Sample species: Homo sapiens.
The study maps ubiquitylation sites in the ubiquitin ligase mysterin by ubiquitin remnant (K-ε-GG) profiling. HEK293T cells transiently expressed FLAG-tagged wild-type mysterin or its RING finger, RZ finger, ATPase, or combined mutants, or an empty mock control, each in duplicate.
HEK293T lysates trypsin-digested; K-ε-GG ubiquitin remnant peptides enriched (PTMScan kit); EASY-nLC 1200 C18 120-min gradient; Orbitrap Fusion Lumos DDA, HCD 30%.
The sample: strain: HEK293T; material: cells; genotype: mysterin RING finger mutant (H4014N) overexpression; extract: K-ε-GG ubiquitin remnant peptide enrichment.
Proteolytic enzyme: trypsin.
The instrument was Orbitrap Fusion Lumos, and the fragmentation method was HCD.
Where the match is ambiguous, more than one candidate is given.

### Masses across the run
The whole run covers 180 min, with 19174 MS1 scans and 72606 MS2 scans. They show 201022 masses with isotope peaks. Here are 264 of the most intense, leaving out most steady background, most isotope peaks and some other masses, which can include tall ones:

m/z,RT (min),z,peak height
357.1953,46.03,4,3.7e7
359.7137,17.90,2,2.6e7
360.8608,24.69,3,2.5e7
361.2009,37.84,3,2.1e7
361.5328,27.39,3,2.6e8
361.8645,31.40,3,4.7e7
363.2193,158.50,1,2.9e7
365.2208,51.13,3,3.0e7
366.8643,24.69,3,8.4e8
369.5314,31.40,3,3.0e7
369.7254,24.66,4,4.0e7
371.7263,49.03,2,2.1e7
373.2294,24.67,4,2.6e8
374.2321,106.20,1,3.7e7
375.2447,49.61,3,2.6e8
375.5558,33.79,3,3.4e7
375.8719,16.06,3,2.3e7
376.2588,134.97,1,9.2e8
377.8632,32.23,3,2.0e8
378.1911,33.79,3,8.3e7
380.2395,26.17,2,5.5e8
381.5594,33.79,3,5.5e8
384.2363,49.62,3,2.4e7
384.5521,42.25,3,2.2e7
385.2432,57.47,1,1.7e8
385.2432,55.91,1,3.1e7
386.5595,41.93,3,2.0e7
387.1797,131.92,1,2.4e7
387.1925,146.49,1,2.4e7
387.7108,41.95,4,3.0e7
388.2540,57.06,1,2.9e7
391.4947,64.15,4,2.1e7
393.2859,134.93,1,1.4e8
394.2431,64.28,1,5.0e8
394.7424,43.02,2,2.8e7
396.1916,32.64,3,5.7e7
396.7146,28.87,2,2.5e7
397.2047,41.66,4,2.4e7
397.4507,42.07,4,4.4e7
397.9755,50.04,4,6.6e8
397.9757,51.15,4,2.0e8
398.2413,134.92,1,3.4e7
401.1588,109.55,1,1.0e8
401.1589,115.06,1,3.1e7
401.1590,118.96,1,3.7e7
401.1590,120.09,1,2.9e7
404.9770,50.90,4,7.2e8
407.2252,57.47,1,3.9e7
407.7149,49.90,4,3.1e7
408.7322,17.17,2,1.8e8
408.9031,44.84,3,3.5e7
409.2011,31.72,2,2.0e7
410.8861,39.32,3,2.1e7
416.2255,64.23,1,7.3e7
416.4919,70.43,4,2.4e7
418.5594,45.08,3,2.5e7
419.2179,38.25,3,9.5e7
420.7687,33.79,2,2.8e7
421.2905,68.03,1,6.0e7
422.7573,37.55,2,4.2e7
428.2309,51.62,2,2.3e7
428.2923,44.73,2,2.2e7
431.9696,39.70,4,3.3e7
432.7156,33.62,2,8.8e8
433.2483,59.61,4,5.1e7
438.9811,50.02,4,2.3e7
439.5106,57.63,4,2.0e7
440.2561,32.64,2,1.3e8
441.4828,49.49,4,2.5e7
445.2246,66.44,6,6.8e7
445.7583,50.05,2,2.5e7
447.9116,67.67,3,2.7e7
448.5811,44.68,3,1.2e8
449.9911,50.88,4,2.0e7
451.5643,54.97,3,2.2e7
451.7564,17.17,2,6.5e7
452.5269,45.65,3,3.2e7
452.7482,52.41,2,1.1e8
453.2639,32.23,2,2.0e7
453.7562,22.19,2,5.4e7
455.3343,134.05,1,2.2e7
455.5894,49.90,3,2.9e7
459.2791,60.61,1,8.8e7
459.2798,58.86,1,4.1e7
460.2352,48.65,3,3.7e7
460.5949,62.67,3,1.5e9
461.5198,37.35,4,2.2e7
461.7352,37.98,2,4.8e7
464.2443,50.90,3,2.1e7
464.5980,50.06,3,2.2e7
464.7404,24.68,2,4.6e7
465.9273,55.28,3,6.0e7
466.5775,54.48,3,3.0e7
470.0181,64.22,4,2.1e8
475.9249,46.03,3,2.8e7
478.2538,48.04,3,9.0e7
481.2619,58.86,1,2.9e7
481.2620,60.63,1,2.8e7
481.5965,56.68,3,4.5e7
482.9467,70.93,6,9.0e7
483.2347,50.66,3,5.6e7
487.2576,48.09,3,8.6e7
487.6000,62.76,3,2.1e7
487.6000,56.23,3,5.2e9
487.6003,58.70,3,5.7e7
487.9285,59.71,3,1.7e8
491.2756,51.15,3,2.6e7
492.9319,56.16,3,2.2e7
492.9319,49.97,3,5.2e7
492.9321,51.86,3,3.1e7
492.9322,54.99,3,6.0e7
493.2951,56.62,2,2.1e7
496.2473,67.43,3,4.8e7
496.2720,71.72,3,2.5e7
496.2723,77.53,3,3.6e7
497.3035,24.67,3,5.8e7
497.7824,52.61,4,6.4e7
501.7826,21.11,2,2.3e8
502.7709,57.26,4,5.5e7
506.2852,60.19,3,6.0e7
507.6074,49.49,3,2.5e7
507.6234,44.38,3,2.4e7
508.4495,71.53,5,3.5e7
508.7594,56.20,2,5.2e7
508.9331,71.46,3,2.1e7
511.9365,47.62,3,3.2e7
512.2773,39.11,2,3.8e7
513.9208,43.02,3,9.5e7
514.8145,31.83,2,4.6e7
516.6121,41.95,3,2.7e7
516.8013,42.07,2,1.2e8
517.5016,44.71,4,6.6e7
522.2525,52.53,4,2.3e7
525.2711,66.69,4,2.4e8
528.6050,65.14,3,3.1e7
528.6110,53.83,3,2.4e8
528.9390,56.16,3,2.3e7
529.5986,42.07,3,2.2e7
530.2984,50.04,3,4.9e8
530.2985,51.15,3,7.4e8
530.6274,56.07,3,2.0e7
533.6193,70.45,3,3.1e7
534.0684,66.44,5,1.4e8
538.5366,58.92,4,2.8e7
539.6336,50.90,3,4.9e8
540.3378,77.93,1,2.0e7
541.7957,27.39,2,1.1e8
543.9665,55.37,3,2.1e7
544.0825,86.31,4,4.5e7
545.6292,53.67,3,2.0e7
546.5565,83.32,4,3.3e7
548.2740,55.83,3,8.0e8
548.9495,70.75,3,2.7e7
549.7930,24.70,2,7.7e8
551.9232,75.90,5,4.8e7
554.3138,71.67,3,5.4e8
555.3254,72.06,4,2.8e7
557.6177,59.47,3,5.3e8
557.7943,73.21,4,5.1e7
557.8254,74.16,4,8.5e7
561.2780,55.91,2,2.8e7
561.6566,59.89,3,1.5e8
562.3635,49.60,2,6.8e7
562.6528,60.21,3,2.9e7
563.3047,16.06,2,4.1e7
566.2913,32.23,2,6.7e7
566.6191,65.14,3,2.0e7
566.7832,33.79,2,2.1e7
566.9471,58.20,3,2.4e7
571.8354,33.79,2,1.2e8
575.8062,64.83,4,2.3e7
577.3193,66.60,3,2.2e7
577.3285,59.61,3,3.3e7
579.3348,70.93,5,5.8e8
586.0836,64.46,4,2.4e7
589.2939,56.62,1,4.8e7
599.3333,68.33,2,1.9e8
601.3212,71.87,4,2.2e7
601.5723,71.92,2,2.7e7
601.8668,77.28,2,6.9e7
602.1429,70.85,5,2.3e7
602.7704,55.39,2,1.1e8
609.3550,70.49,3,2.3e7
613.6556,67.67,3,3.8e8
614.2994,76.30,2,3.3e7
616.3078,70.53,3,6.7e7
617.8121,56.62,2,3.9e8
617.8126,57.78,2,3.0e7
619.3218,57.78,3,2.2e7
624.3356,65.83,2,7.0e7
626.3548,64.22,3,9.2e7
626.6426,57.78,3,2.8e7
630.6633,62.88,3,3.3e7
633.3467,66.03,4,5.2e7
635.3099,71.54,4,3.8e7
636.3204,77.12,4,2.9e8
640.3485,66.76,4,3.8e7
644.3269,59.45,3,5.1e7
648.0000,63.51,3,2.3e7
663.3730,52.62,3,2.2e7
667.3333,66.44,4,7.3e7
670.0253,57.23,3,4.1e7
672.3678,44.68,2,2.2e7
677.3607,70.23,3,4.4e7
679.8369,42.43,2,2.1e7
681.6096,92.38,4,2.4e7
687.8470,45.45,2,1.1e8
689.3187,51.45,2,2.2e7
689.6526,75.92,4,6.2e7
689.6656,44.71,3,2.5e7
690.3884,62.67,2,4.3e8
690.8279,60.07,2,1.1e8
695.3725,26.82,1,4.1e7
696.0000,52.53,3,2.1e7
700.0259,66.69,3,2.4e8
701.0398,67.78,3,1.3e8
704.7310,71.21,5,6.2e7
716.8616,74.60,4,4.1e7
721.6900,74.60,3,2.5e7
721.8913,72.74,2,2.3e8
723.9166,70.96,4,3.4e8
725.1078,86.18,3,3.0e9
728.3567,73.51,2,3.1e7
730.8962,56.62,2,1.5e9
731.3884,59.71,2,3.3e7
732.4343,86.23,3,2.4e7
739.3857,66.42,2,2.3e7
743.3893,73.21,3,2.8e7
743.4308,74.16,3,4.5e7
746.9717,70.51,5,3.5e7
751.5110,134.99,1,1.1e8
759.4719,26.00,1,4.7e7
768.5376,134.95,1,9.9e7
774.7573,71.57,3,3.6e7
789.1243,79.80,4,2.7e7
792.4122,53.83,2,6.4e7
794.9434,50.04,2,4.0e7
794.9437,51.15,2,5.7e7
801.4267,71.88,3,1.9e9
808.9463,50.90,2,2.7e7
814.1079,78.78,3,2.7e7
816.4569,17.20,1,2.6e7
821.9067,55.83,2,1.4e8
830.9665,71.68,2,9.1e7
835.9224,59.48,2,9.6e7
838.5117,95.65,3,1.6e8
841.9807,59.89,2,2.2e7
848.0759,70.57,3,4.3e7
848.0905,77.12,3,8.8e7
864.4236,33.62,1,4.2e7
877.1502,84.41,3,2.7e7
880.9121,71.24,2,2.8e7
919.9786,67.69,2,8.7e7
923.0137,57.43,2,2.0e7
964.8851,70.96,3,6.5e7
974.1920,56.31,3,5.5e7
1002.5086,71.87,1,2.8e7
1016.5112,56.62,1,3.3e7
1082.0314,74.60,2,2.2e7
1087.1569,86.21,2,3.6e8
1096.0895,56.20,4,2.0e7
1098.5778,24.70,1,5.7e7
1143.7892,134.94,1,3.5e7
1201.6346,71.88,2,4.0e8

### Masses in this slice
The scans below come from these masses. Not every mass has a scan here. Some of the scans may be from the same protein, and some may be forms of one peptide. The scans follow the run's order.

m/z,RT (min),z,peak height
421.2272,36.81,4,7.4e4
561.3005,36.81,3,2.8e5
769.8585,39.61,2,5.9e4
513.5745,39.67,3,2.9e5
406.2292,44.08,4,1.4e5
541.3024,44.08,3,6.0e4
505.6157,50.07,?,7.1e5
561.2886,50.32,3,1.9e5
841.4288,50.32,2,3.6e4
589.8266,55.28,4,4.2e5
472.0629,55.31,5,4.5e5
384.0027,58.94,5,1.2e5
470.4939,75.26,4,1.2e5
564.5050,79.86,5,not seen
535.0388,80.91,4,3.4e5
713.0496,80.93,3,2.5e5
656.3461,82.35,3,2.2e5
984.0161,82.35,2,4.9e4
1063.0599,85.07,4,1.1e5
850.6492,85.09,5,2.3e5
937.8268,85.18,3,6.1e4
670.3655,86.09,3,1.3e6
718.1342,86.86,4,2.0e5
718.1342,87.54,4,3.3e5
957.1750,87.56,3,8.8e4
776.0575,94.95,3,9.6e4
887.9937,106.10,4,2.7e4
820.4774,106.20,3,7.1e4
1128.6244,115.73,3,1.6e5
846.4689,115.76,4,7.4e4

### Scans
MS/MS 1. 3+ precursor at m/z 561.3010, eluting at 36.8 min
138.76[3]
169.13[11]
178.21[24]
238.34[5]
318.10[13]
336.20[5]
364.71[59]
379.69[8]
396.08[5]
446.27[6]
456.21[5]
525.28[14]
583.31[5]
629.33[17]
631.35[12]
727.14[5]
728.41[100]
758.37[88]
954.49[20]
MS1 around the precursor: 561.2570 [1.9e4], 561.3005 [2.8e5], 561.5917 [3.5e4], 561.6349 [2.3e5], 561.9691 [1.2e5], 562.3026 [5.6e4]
Fragment matches: 364.71: y6++; 379.69: b7++; 446.27: y3; 525.28: int. PGQK[+114.0429]; 629.33: b6; 631.35: y5; 728.41: y6; 758.37: b7; 954.49: b9
Top candidate: KGQDSIEPVPGQK[+114.0429]GK
Certainty: 0.85
Runners-up: KGQDSIEPVPGQKGK[+114.0429] (confidence 0.05)
Same sequence; the site is what is uncertain.
From: Translation initiation factor eIF2B subunit gamma (EIF2B3, Q9NR50)

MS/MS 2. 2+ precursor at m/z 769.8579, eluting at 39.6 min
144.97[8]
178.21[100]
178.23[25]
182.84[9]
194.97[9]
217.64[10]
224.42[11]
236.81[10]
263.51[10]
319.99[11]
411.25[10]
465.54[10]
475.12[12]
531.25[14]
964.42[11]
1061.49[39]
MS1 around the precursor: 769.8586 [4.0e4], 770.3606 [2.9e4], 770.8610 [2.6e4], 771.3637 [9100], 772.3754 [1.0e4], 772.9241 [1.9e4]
Fragment matches: 531.25: y8++; 964.42: y7; 1061.49: y8
Top candidate: VSGSFPEDSSK[+114.0429]ER
Certainty: 0.60
From: Syntaxin-7 (STX7, O15400), if the peptide is right

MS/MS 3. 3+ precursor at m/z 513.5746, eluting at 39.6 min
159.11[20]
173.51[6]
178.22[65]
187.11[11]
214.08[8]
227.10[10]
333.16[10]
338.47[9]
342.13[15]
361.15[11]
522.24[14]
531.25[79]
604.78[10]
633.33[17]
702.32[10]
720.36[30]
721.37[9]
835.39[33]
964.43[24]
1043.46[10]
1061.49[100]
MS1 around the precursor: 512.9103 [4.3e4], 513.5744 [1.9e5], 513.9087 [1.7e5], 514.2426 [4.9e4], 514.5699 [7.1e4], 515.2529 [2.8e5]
Fragment matches: 159.11: a2; 187.11: b2; 227.10: int. PE; 342.13: int. PED; 522.24: y8-H2O++; 531.25: y8++; 604.78: y9++; 633.33: y4; 720.36: y5; 835.39: y6; 964.43: y7; 1061.49: y8
Top candidate: VSGSFPEDSSK[+114.0429]ER
Certainty: 0.99
From: Syntaxin-7 (STX7, O15400)

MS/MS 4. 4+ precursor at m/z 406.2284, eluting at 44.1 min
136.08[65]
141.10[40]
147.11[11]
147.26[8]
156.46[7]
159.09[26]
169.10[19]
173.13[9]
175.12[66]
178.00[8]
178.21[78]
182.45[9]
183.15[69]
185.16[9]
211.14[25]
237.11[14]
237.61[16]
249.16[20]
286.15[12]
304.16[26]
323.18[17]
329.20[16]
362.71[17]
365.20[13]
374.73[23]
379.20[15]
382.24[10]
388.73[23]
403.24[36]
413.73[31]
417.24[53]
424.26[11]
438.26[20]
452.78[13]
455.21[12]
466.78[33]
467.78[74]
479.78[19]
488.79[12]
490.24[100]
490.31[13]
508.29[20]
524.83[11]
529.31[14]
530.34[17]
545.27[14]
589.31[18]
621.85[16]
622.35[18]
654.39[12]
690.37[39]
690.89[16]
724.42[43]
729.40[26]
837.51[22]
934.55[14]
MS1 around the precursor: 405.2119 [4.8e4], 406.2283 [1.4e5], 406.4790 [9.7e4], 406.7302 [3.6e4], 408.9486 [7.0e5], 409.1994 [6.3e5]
Fragment matches: 159.09: immonium W; 175.12: y1; 237.11: y3-NH3++; 286.15: y2-H2O; 304.16: y2; 417.24: b6++; 466.78: b7++; 490.24: y3; 508.29: b8-H2O++; 589.31: y4; 621.85: y10++; 622.35: y10++ isotope; 690.37: y5
Top candidate: K[+114.0429]HSRPIVTVWER
Certainty: 0.99
From: Regulation of nuclear pre-mRNA domain-containing protein 1A (RPRD1A, Q96P16)

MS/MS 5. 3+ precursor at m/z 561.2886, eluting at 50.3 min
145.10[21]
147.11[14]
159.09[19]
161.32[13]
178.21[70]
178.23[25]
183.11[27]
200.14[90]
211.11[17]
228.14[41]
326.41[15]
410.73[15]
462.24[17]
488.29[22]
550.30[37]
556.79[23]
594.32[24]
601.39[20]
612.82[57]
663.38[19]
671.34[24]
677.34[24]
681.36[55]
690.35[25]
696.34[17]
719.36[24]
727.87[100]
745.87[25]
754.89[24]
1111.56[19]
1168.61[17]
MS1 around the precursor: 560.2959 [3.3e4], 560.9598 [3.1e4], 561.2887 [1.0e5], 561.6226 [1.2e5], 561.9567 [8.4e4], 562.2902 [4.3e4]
Fragment matches: 200.14: a2; 211.11: b2-NH3; 228.14: b2; 488.29: y3; 612.82: y9++; 677.34: y10++; 719.36: y11-NH3++; 727.87: y11++; 745.87: b12-NH3++; 1111.56: y8
Top candidate: NLTELEDEHLAK[+114.0429]R
Certainty: 0.90
From: Nuclear valosin-containing protein-like (NVL, O15381)

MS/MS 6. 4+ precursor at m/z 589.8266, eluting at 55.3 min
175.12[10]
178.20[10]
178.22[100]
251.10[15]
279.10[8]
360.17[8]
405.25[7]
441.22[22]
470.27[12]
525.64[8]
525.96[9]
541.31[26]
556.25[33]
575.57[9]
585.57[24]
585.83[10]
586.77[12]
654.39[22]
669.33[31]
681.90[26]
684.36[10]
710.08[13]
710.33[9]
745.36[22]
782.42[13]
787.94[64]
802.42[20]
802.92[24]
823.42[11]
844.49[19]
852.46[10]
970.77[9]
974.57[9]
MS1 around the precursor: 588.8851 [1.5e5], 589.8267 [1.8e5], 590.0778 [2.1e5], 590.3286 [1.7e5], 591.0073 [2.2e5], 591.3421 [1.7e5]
Fragment matches: 175.12: y1; 441.22: y3; 470.27: b4; 541.31: b5; 556.25: y4; 585.57: precursor-NH3++++; 654.39: b6; 669.33: y5; 681.90: b11++; 782.42: y6; 787.94: b13++; 802.42: y12++; 802.92: y12++ isotope; 844.49: b14++
Top candidate: RLEAALVK[+114.0429]RPNPDILDHER
Certainty: 0.99
From: Serine/arginine repetitive matrix protein 2 (SRRM2, Q9UQ35)

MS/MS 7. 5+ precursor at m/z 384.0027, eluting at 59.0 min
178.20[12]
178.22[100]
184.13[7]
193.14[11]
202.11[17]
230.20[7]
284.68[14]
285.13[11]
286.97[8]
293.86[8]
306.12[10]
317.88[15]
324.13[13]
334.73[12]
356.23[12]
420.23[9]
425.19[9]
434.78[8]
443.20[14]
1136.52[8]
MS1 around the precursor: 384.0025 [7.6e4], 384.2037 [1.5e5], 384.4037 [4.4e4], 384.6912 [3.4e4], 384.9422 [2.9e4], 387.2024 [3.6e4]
Fragment matches: 285.13: b2; 425.19: b4-H2O; 443.20: b4
Top candidate: FHTGLVDAHLYC[+57.0215]LK[+114.0429]K
Certainty: 0.55
From: Translation initiation factor eIF2B subunit gamma (EIF2B3, Q9NR50), if the peptide is right

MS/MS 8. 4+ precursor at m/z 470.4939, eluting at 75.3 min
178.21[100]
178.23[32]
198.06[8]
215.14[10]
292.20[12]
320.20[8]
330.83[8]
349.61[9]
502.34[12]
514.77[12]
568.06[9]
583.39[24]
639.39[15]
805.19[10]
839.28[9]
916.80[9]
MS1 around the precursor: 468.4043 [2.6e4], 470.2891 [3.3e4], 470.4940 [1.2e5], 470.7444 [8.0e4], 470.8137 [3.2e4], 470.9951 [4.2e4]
Fragment matches: 320.20: y5++; 502.34: y4; 514.77: y8-H2O++; 639.39: y5
Top candidate: QYADK[+114.0429]LEFMHILTR
Certainty: 0.60
From: Caspase-3 (CASP3, P42574), if the peptide is right

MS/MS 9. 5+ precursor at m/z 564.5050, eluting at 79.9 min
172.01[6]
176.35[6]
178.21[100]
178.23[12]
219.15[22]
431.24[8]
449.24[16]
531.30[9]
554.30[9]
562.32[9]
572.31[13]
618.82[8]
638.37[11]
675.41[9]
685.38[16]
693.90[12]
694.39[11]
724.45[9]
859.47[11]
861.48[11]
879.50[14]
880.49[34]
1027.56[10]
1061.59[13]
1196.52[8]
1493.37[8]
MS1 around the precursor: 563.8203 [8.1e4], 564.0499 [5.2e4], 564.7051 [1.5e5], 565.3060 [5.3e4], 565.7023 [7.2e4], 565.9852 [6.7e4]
Fragment matches: 431.24: y6++; 449.24: y3; 531.30: y8++; 554.30: b4-H2O; 562.32: y4; 572.31: b4; 638.37: y10++; 675.41: y5; 685.38: b5; 859.47: y14++; 861.48: y6; 1061.59: y8
Top candidate: K[+114.0429]LSELSNSQQSVQTLSLWLIHHR
Certainty: 0.90
From: Regulation of nuclear pre-mRNA domain-containing protein 1A (RPRD1A, Q96P16) (or a close relative)

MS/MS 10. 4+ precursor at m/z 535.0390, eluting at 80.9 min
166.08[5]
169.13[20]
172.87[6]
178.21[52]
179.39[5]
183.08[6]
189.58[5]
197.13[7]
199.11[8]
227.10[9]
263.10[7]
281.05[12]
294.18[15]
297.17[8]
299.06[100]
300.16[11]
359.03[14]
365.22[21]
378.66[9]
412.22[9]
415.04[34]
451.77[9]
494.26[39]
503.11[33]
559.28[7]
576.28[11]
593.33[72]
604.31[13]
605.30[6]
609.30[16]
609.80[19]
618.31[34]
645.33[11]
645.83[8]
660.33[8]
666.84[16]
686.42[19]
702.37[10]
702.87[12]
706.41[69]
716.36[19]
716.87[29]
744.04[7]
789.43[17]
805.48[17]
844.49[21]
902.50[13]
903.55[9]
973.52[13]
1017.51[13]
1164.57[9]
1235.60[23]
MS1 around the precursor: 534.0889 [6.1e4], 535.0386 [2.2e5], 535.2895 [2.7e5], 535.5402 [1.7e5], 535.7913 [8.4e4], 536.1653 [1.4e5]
Fragment matches: 169.13: int. PV-CO; 197.13: int. PV; 199.11: int. PE-CO; 227.10: int. PE; 294.18: y2; 297.17: y5++; 300.16: int. VEA; 365.22: y3; 412.22: b4; 451.77: y8++; 494.26: y4; 559.28: b5; 576.28: int. K[+114.0429]DFA; 593.33: y5; 609.30: b10-H2O++; 609.80: b10-NH3++; 618.31: b10++; 660.33: b6; 666.84: b11++; 706.41: y6; 716.36: b12++; 805.48: y7; 1017.51: b8; 1164.57: b9; 1235.60: b10
Top candidate: KGPEFTK[+114.0429]DFAPVIVEAFK
Certainty: 0.99
From: Regulation of nuclear pre-mRNA domain-containing protein 1A (RPRD1A, Q96P16)

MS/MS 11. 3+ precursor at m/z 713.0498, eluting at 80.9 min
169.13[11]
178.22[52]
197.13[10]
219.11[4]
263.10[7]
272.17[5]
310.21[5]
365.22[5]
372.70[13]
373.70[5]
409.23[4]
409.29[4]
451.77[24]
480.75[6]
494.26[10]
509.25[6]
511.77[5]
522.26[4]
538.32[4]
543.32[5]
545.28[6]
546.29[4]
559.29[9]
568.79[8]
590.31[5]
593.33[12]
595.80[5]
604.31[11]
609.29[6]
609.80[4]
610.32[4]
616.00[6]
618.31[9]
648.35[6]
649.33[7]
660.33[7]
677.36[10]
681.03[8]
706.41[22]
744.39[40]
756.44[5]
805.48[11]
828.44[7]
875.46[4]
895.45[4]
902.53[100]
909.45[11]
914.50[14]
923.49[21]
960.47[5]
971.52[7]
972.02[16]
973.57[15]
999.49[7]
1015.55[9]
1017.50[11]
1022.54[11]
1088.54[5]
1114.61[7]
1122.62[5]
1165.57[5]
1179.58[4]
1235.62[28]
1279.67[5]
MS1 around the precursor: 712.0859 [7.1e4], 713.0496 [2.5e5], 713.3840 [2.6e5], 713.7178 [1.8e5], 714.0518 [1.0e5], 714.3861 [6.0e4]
Same neutral mass as scan 10, at another charge and at about the same time. Shared peaks include scan 10's b10, b10++, y3, y4, y5, y6, y7 and y8++.
Fragment matches: 169.13: int. PV-CO; 197.13: int. PV; 219.11: int. FA; 263.10: int. DF; 310.21: int. PVI; 365.22: y3; 451.77: y8++; 494.26: y4; 509.25: b8++; 538.32: int. PVIVE; 559.29: b5; 593.33: y5; 609.29: b10-H2O++; 609.80: b10-NH3++; 618.31: b10++; 660.33: b6; 706.41: y6; 805.48: y7; 902.53: y8; 973.57: y9; 999.49: b8-H2O; 1017.50: b8; 1235.62: b10
Top candidate: KGPEFTK[+114.0429]DFAPVIVEAFK
Certainty: 0.98
From: Regulation of nuclear pre-mRNA domain-containing protein 1A (RPRD1A, Q96P16)

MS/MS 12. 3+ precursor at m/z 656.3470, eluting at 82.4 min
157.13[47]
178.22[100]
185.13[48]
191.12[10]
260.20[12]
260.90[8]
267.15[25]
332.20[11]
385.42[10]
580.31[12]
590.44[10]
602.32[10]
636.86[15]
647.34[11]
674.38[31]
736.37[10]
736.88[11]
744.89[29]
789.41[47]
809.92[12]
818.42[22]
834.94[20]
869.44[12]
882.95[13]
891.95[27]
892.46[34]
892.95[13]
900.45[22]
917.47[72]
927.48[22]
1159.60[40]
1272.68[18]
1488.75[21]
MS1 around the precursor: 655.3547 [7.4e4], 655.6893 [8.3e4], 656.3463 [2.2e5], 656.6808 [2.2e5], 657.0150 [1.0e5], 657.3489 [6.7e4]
Fragment matches: 157.13: a2; 185.13: b2; 260.20: y2; 332.20: b3; 580.31: y9++; 674.38: y6; 736.37: y12-NH3++; 736.88: y12-NH3++ isotope; 744.89: y12++; 789.41: y7; 809.92: y13-NH3++; 818.42: y13++; 882.95: y14-H2O++; 891.95: y14++; 892.46: y14++ isotope; 900.45: y8-NH3; 917.47: y8; 927.48: y15++; 1159.60: y9; 1272.68: y10; 1488.75: y12
Top candidate: IAFFSELK[+114.0429]QDTQNALK
Certainty: 0.99
From: Trafficking protein particle complex subunit 11 (TRAPPC11, Q7Z392)

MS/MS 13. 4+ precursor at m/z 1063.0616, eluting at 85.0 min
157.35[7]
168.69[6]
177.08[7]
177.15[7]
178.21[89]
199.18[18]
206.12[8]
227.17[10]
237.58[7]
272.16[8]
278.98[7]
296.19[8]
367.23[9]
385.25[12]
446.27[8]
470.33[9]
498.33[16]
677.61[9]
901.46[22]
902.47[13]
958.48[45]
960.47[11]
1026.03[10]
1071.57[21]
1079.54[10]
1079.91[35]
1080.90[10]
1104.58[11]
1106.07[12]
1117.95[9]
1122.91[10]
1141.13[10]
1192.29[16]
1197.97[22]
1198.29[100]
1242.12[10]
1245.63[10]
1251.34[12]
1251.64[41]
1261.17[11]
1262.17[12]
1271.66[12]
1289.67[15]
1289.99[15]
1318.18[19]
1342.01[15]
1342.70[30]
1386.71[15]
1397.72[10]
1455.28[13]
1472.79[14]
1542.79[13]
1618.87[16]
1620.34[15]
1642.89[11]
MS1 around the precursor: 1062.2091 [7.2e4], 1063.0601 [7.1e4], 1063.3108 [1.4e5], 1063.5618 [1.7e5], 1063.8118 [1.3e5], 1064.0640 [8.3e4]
Fragment matches: 199.18: a2; 227.17: b2; 296.19: b3-H2O; 367.23: b4-H2O; 385.25: b4; 446.27: y4; 470.33: a5; 498.33: b5; 901.46: y8; 958.48: y9; 1071.57: y10; 1192.29: b33+++; 1197.97: y33+++; 1271.66: y12; 1386.71: y13; 1542.79: y15; 1618.87: y30++
Top candidate: LLSALC[+57.0215]PEEPPVHSSAQIVSK[+114.0429]HLVGVDSLIGPETQIGEK
Certainty: 0.90
From: Translation initiation factor eIF2B subunit gamma (EIF2B3, Q9NR50)

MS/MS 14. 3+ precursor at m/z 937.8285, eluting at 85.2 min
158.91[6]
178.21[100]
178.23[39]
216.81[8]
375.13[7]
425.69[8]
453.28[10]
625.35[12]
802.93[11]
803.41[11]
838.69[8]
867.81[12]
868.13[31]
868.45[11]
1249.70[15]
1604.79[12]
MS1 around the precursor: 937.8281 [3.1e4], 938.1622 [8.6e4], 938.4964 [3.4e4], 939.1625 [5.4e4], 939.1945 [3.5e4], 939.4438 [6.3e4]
Fragment matches: 625.35: y12++; 802.93: y15++; 1249.70: y12
Top candidate: [-17.0265]-QVPK[+114.0429]LLSALC[+57.0215]PEEPPVHSSAQIVSK
Certainty: 0.60
From: Translation initiation factor eIF2B subunit gamma (EIF2B3, Q9NR50), if the peptide is right

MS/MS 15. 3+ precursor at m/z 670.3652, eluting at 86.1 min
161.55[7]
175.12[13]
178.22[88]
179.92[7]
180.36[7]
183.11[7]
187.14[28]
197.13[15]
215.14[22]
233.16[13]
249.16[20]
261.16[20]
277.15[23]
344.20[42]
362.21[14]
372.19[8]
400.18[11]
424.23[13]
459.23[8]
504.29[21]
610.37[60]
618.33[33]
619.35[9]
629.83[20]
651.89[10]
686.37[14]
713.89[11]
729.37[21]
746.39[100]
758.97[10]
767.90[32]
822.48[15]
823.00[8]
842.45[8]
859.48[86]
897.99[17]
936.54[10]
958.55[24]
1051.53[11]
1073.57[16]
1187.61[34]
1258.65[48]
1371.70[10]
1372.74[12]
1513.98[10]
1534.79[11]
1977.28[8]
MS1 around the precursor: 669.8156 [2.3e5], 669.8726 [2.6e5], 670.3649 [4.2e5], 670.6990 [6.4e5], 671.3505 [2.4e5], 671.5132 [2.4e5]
Fragment matches: 175.12: y1; 187.14: a2; 197.13: b2-H2O; 215.14: b2; 233.16: int. FL-CO; 249.16: int. LY-CO; 261.16: int. FL; 277.15: int. LY; 344.20: b3-H2O; 362.21: b3; 400.18: int. ANDV; 424.23: int. FLY; 504.29: y3; 618.33: y4; 629.83: y10++; 686.37: y11++; 729.37: y5-NH3; 746.39: y5; 767.90: y12++; 822.48: b7; 842.45: y6-NH3; 859.48: y6; 897.99: y14++; 958.55: y7; 1073.57: y8; 1187.61: y9; 1258.65: y10; 1534.79: y12
Top candidate: LTFLYLANDVIQNSK[+114.0429]R
Certainty: 0.99
From: Regulation of nuclear pre-mRNA domain-containing protein 1A (RPRD1A, Q96P16) (or a close relative)

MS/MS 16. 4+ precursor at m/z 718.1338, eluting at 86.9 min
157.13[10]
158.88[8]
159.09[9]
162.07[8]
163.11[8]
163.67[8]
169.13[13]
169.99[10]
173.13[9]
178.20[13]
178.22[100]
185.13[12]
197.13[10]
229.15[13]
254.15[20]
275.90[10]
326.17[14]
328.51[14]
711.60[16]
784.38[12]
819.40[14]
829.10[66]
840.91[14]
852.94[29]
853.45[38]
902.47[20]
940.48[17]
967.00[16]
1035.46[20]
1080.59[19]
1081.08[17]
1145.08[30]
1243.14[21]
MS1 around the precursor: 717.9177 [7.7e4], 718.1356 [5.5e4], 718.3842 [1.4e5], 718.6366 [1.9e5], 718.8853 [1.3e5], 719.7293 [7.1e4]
Fragment matches: 157.13: a2; 185.13: b2; 254.15: b3-H2O; 326.17: int. PVE; 819.40: y6; 829.10: y21+++; 852.94: y14++; 853.45: y14++ isotope; 902.47: y15++; 967.00: y16++; 1035.46: y8; 1145.08: y19++; 1243.14: y21++
Top candidate: IASLPVEVQEVSLLDKITDK[+114.0429]ESGER
Certainty: 0.90
From: Regulation of nuclear pre-mRNA domain-containing protein 1A (RPRD1A, Q96P16)

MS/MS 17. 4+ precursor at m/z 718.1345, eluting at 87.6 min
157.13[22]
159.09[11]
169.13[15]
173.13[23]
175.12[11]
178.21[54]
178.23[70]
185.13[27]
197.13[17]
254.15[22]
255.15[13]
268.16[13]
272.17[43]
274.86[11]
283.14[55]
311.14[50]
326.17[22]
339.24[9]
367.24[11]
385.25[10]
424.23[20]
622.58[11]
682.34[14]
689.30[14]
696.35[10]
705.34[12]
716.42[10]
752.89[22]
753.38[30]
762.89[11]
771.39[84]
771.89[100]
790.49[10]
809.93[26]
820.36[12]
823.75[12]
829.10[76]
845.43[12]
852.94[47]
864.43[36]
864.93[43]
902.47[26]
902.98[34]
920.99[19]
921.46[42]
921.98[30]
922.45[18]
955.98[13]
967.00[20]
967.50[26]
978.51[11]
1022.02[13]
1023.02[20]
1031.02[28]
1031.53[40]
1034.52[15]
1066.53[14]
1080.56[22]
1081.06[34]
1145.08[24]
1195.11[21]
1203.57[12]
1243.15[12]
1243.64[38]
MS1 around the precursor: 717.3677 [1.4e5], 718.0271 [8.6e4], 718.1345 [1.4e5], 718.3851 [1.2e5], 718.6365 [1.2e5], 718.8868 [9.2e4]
The same precursor as scan 16. A modification may sit on another residue here, which would move the fragments between the two sites. Recurring here: scan 16's b2, y14++, y15++, y16++, y19++, y21++ and y21+++.
Fragment matches: 157.13: a2; 175.12: y1; 185.13: b2; 254.15: b3-H2O; 326.17: int. PVE; 367.24: b4-H2O; 385.25: b4; 682.34: int. PVEVQE; 696.35: y11++; 705.34: y6; 752.89: y12++; 829.10: y21+++; 852.94: y14++; 902.47: y15++; 902.98: y15++ isotope; 967.00: y16++; 967.50: y16++ isotope; 1022.02: y17-H2O++; 1031.02: y17++; 1034.52: y9; 1080.56: y18++; 1081.06: y18++ isotope; 1145.08: y19++; 1243.15: y21++
Top candidate: IASLPVEVQEVSLLDK[+114.0429]ITDKESGER
Certainty: 0.95
From: Regulation of nuclear pre-mRNA domain-containing protein 1A (RPRD1A, Q96P16)

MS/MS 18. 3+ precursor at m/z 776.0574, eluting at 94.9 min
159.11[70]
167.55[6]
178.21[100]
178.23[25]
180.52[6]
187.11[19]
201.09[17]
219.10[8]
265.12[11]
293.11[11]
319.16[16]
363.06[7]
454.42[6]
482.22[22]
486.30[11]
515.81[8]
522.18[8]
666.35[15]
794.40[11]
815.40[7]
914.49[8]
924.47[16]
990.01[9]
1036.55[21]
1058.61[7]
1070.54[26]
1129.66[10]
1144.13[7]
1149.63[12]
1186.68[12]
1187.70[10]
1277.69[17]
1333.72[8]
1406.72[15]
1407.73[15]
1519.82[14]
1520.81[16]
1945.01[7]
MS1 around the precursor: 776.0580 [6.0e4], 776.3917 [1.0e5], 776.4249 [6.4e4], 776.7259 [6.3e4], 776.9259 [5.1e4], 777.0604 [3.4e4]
Fragment matches: 159.11: a2; 187.11: b2; 265.12: int. YE-CO; 293.11: int. YE; 319.16: y3; 482.22: y4; 522.18: int. YEND; 666.35: y6; 794.40: y7; 924.47: y15++; 1036.55: y8; 1070.54: y17++; 1149.63: y9; 1277.69: y10; 1406.72: y11; 1407.73: y11 isotope; 1519.82: y12; 1520.81: y12 isotope
Top candidate: SVYENDVLEQLK[+114.0429]QALYGDK
Certainty: 0.99
From: Regulation of nuclear pre-mRNA domain-containing protein 1A (RPRD1A, Q96P16)

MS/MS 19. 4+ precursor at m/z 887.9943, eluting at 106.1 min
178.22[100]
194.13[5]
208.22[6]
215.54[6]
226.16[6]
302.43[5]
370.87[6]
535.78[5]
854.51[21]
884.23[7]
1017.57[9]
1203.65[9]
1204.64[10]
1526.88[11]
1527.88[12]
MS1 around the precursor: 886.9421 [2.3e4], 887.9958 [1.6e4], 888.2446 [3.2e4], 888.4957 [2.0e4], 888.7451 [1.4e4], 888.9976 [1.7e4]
Fragment matches: 854.51: y7; 1017.57: y8; 1203.65: y9; 1526.88: y12; 1527.88: y26-H2O++
Top candidate: M[+15.9949]TDLTSSIPKPLLPVGNK[+114.0429]PLIWYPLNLLER
Certainty: 0.35
Runners-up: M[+15.9949]TDLTSSIPK[+114.0429]PLLPVGNKPLIWYPLNLLER (confidence 0.25)
Same sequence; the site is what is uncertain.
From: Translation initiation factor eIF2B subunit gamma (EIF2B3, Q9NR50), if the peptide is right

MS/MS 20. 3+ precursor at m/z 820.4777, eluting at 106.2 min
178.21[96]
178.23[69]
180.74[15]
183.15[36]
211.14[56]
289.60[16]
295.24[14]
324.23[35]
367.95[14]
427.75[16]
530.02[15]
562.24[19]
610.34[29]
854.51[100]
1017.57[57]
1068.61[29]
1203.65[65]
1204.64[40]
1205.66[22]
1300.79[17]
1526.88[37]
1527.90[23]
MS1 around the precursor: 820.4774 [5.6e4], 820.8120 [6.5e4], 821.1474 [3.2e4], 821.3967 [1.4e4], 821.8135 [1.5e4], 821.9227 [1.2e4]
Fragment matches: 183.15: a2; 211.14: b2; 324.23: b3; 427.75: y7++; 854.51: y7; 1017.57: y8; 1068.61: y17++; 1203.65: y9; 1526.88: y12
Top candidate: PLLPVGNK[+114.0429]PLIWYPLNLLER
Certainty: 0.90
From: Translation initiation factor eIF2B subunit gamma (EIF2B3, Q9NR50)

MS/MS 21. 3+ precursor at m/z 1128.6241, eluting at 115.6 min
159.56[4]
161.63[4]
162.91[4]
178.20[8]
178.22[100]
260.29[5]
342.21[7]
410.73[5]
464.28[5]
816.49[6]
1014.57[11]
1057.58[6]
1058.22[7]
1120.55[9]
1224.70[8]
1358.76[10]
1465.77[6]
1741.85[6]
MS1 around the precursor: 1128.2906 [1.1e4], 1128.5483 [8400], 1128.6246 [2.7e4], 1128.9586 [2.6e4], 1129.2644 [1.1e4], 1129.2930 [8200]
Fragment matches: 1014.57: y8; 1224.70: y10; 1358.76: y24++; 1741.85: y14
Top candidate: VIPLEDPLGPAVITLLLDEC[+57.0215]PLPTK[+114.0429]DALQK with an M+1 precursor
Certainty: 0.50
Runners-up: VIPLEDPLGPAVITLLLDEC[+57.0215]PLPTKDALQK[+114.0429] with an M+1 precursor (confidence 0.10)
Same sequence; the site is what is uncertain.
From: RING finger and SPRY domain-containing protein 1 (RSPRY1, Q96DX4), if the peptide is right

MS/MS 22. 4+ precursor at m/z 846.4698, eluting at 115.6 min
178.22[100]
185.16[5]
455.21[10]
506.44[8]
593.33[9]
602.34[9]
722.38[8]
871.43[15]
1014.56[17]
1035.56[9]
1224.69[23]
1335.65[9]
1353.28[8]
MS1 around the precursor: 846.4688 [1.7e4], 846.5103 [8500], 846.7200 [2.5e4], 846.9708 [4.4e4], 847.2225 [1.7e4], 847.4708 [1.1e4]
Fragment matches: 185.16: a2; 455.21: int. PLED; 871.43: y14++; 1014.56: y8; 1224.69: y10
Top candidate: VIPLEDPLGPAVITLLLDEC[+57.0215]PLPTK[+114.0429]DALQK
Certainty: 0.50
Runners-up: VIPLEDPLGPAVITLLLDEC[+57.0215]PLPTKDALQK[+114.0429] (confidence 0.10)
Same sequence; the site is what is uncertain.
From: RING finger and SPRY domain-containing protein 1 (RSPRY1, Q96DX4), if the peptide is right

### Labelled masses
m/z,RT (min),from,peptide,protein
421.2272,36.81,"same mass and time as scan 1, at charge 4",KGQDSIEPVPGQK[+114.0429]GK (site uncertain),EIF2B3
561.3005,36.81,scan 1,KGQDSIEPVPGQK[+114.0429]GK (site uncertain),EIF2B3
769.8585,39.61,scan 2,VSGSFPEDSSK[+114.0429]ER (uncertain),"STX7, if the peptide is right"
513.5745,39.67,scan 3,VSGSFPEDSSK[+114.0429]ER,STX7
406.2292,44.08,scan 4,K[+114.0429]HSRPIVTVWER,RPRD1A
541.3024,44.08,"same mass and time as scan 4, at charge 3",K[+114.0429]HSRPIVTVWER,RPRD1A
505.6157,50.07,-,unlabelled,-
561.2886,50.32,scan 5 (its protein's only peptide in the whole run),NLTELEDEHLAK[+114.0429]R,NVL (rests on one peptide)
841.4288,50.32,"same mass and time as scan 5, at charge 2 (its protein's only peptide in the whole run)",NLTELEDEHLAK[+114.0429]R,NVL (rests on one peptide)
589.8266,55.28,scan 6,RLEAALVK[+114.0429]RPNPDILDHER,SRRM2
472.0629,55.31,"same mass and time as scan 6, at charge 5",RLEAALVK[+114.0429]RPNPDILDHER,SRRM2
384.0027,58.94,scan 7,FHTGLVDAHLYC[+57.0215]LK[+114.0429]K (uncertain),"EIF2B3, if the peptide is right"
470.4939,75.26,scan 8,QYADK[+114.0429]LEFMHILTR (uncertain),"CASP3, if the peptide is right"
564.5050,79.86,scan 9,K[+114.0429]LSELSNSQQSVQTLSLWLIHHR,RPRD1A (or a close relative)
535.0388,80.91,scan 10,KGPEFTK[+114.0429]DFAPVIVEAFK,RPRD1A
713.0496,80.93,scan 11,KGPEFTK[+114.0429]DFAPVIVEAFK,RPRD1A
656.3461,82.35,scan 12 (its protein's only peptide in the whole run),IAFFSELK[+114.0429]QDTQNALK,TRAPPC11 (rests on one peptide)
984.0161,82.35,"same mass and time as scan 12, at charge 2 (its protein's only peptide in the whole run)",IAFFSELK[+114.0429]QDTQNALK,TRAPPC11 (rests on one peptide)
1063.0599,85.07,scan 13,LLSALC[+57.0215]PEEPPVHSSAQIVSK[+114.0429]HLVGVDSLIGPETQIGEK,EIF2B3
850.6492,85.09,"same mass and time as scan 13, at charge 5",LLSALC[+57.0215]PEEPPVHSSAQIVSK[+114.0429]HLVGVDSLIGPETQIGEK,EIF2B3
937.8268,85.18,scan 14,[-17.0265]-QVPK[+114.0429]LLSALC[+57.0215]PEEPPVHSSAQIVSK (uncertain),"EIF2B3, if the peptide is right"
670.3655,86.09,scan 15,LTFLYLANDVIQNSK[+114.0429]R,RPRD1A (or a close relative)
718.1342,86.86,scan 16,IASLPVEVQEVSLLDKITDK[+114.0429]ESGER,RPRD1A
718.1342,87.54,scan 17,IASLPVEVQEVSLLDK[+114.0429]ITDKESGER,RPRD1A
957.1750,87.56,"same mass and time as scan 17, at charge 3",IASLPVEVQEVSLLDK[+114.0429]ITDKESGER,RPRD1A
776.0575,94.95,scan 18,SVYENDVLEQLK[+114.0429]QALYGDK,RPRD1A
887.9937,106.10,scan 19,M[+15.9949]TDLTSSIPKPLLPVGNK[+114.0429]PLIWYPLNLLER (only a guess),"EIF2B3, if the peptide is right"
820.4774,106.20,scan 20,PLLPVGNK[+114.0429]PLIWYPLNLLER,EIF2B3
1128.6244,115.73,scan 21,VIPLEDPLGPAVITLLLDEC[+57.0215]PLPTK[+114.0429]DALQK with an M+1 precursor (uncertain),"RSPRY1, if the peptide is right"
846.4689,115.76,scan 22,VIPLEDPLGPAVITLLLDEC[+57.0215]PLPTK[+114.0429]DALQK (uncertain),"RSPRY1, if the peptide is right"

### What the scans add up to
- Scans 1, 13 and 20: 3 peptides of Translation initiation factor eIF2B subunit gamma (EIF2B3, Q9NR50). These scans cover residues 26-45, 134-148 and 329-367 of its 452 residues. Scans 7, 14 and 19 may belong here too.
- Scans 4, 9, 10, 11, 15, 16, 17 and 18: 6 peptides of Regulation of nuclear pre-mRNA domain-containing protein 1A (RPRD1A, Q96P16). These scans cover residues 12-46, 57-90, 115-133 and 187-211 of its 312 residues. 2 of the peptides could also come from a close relative.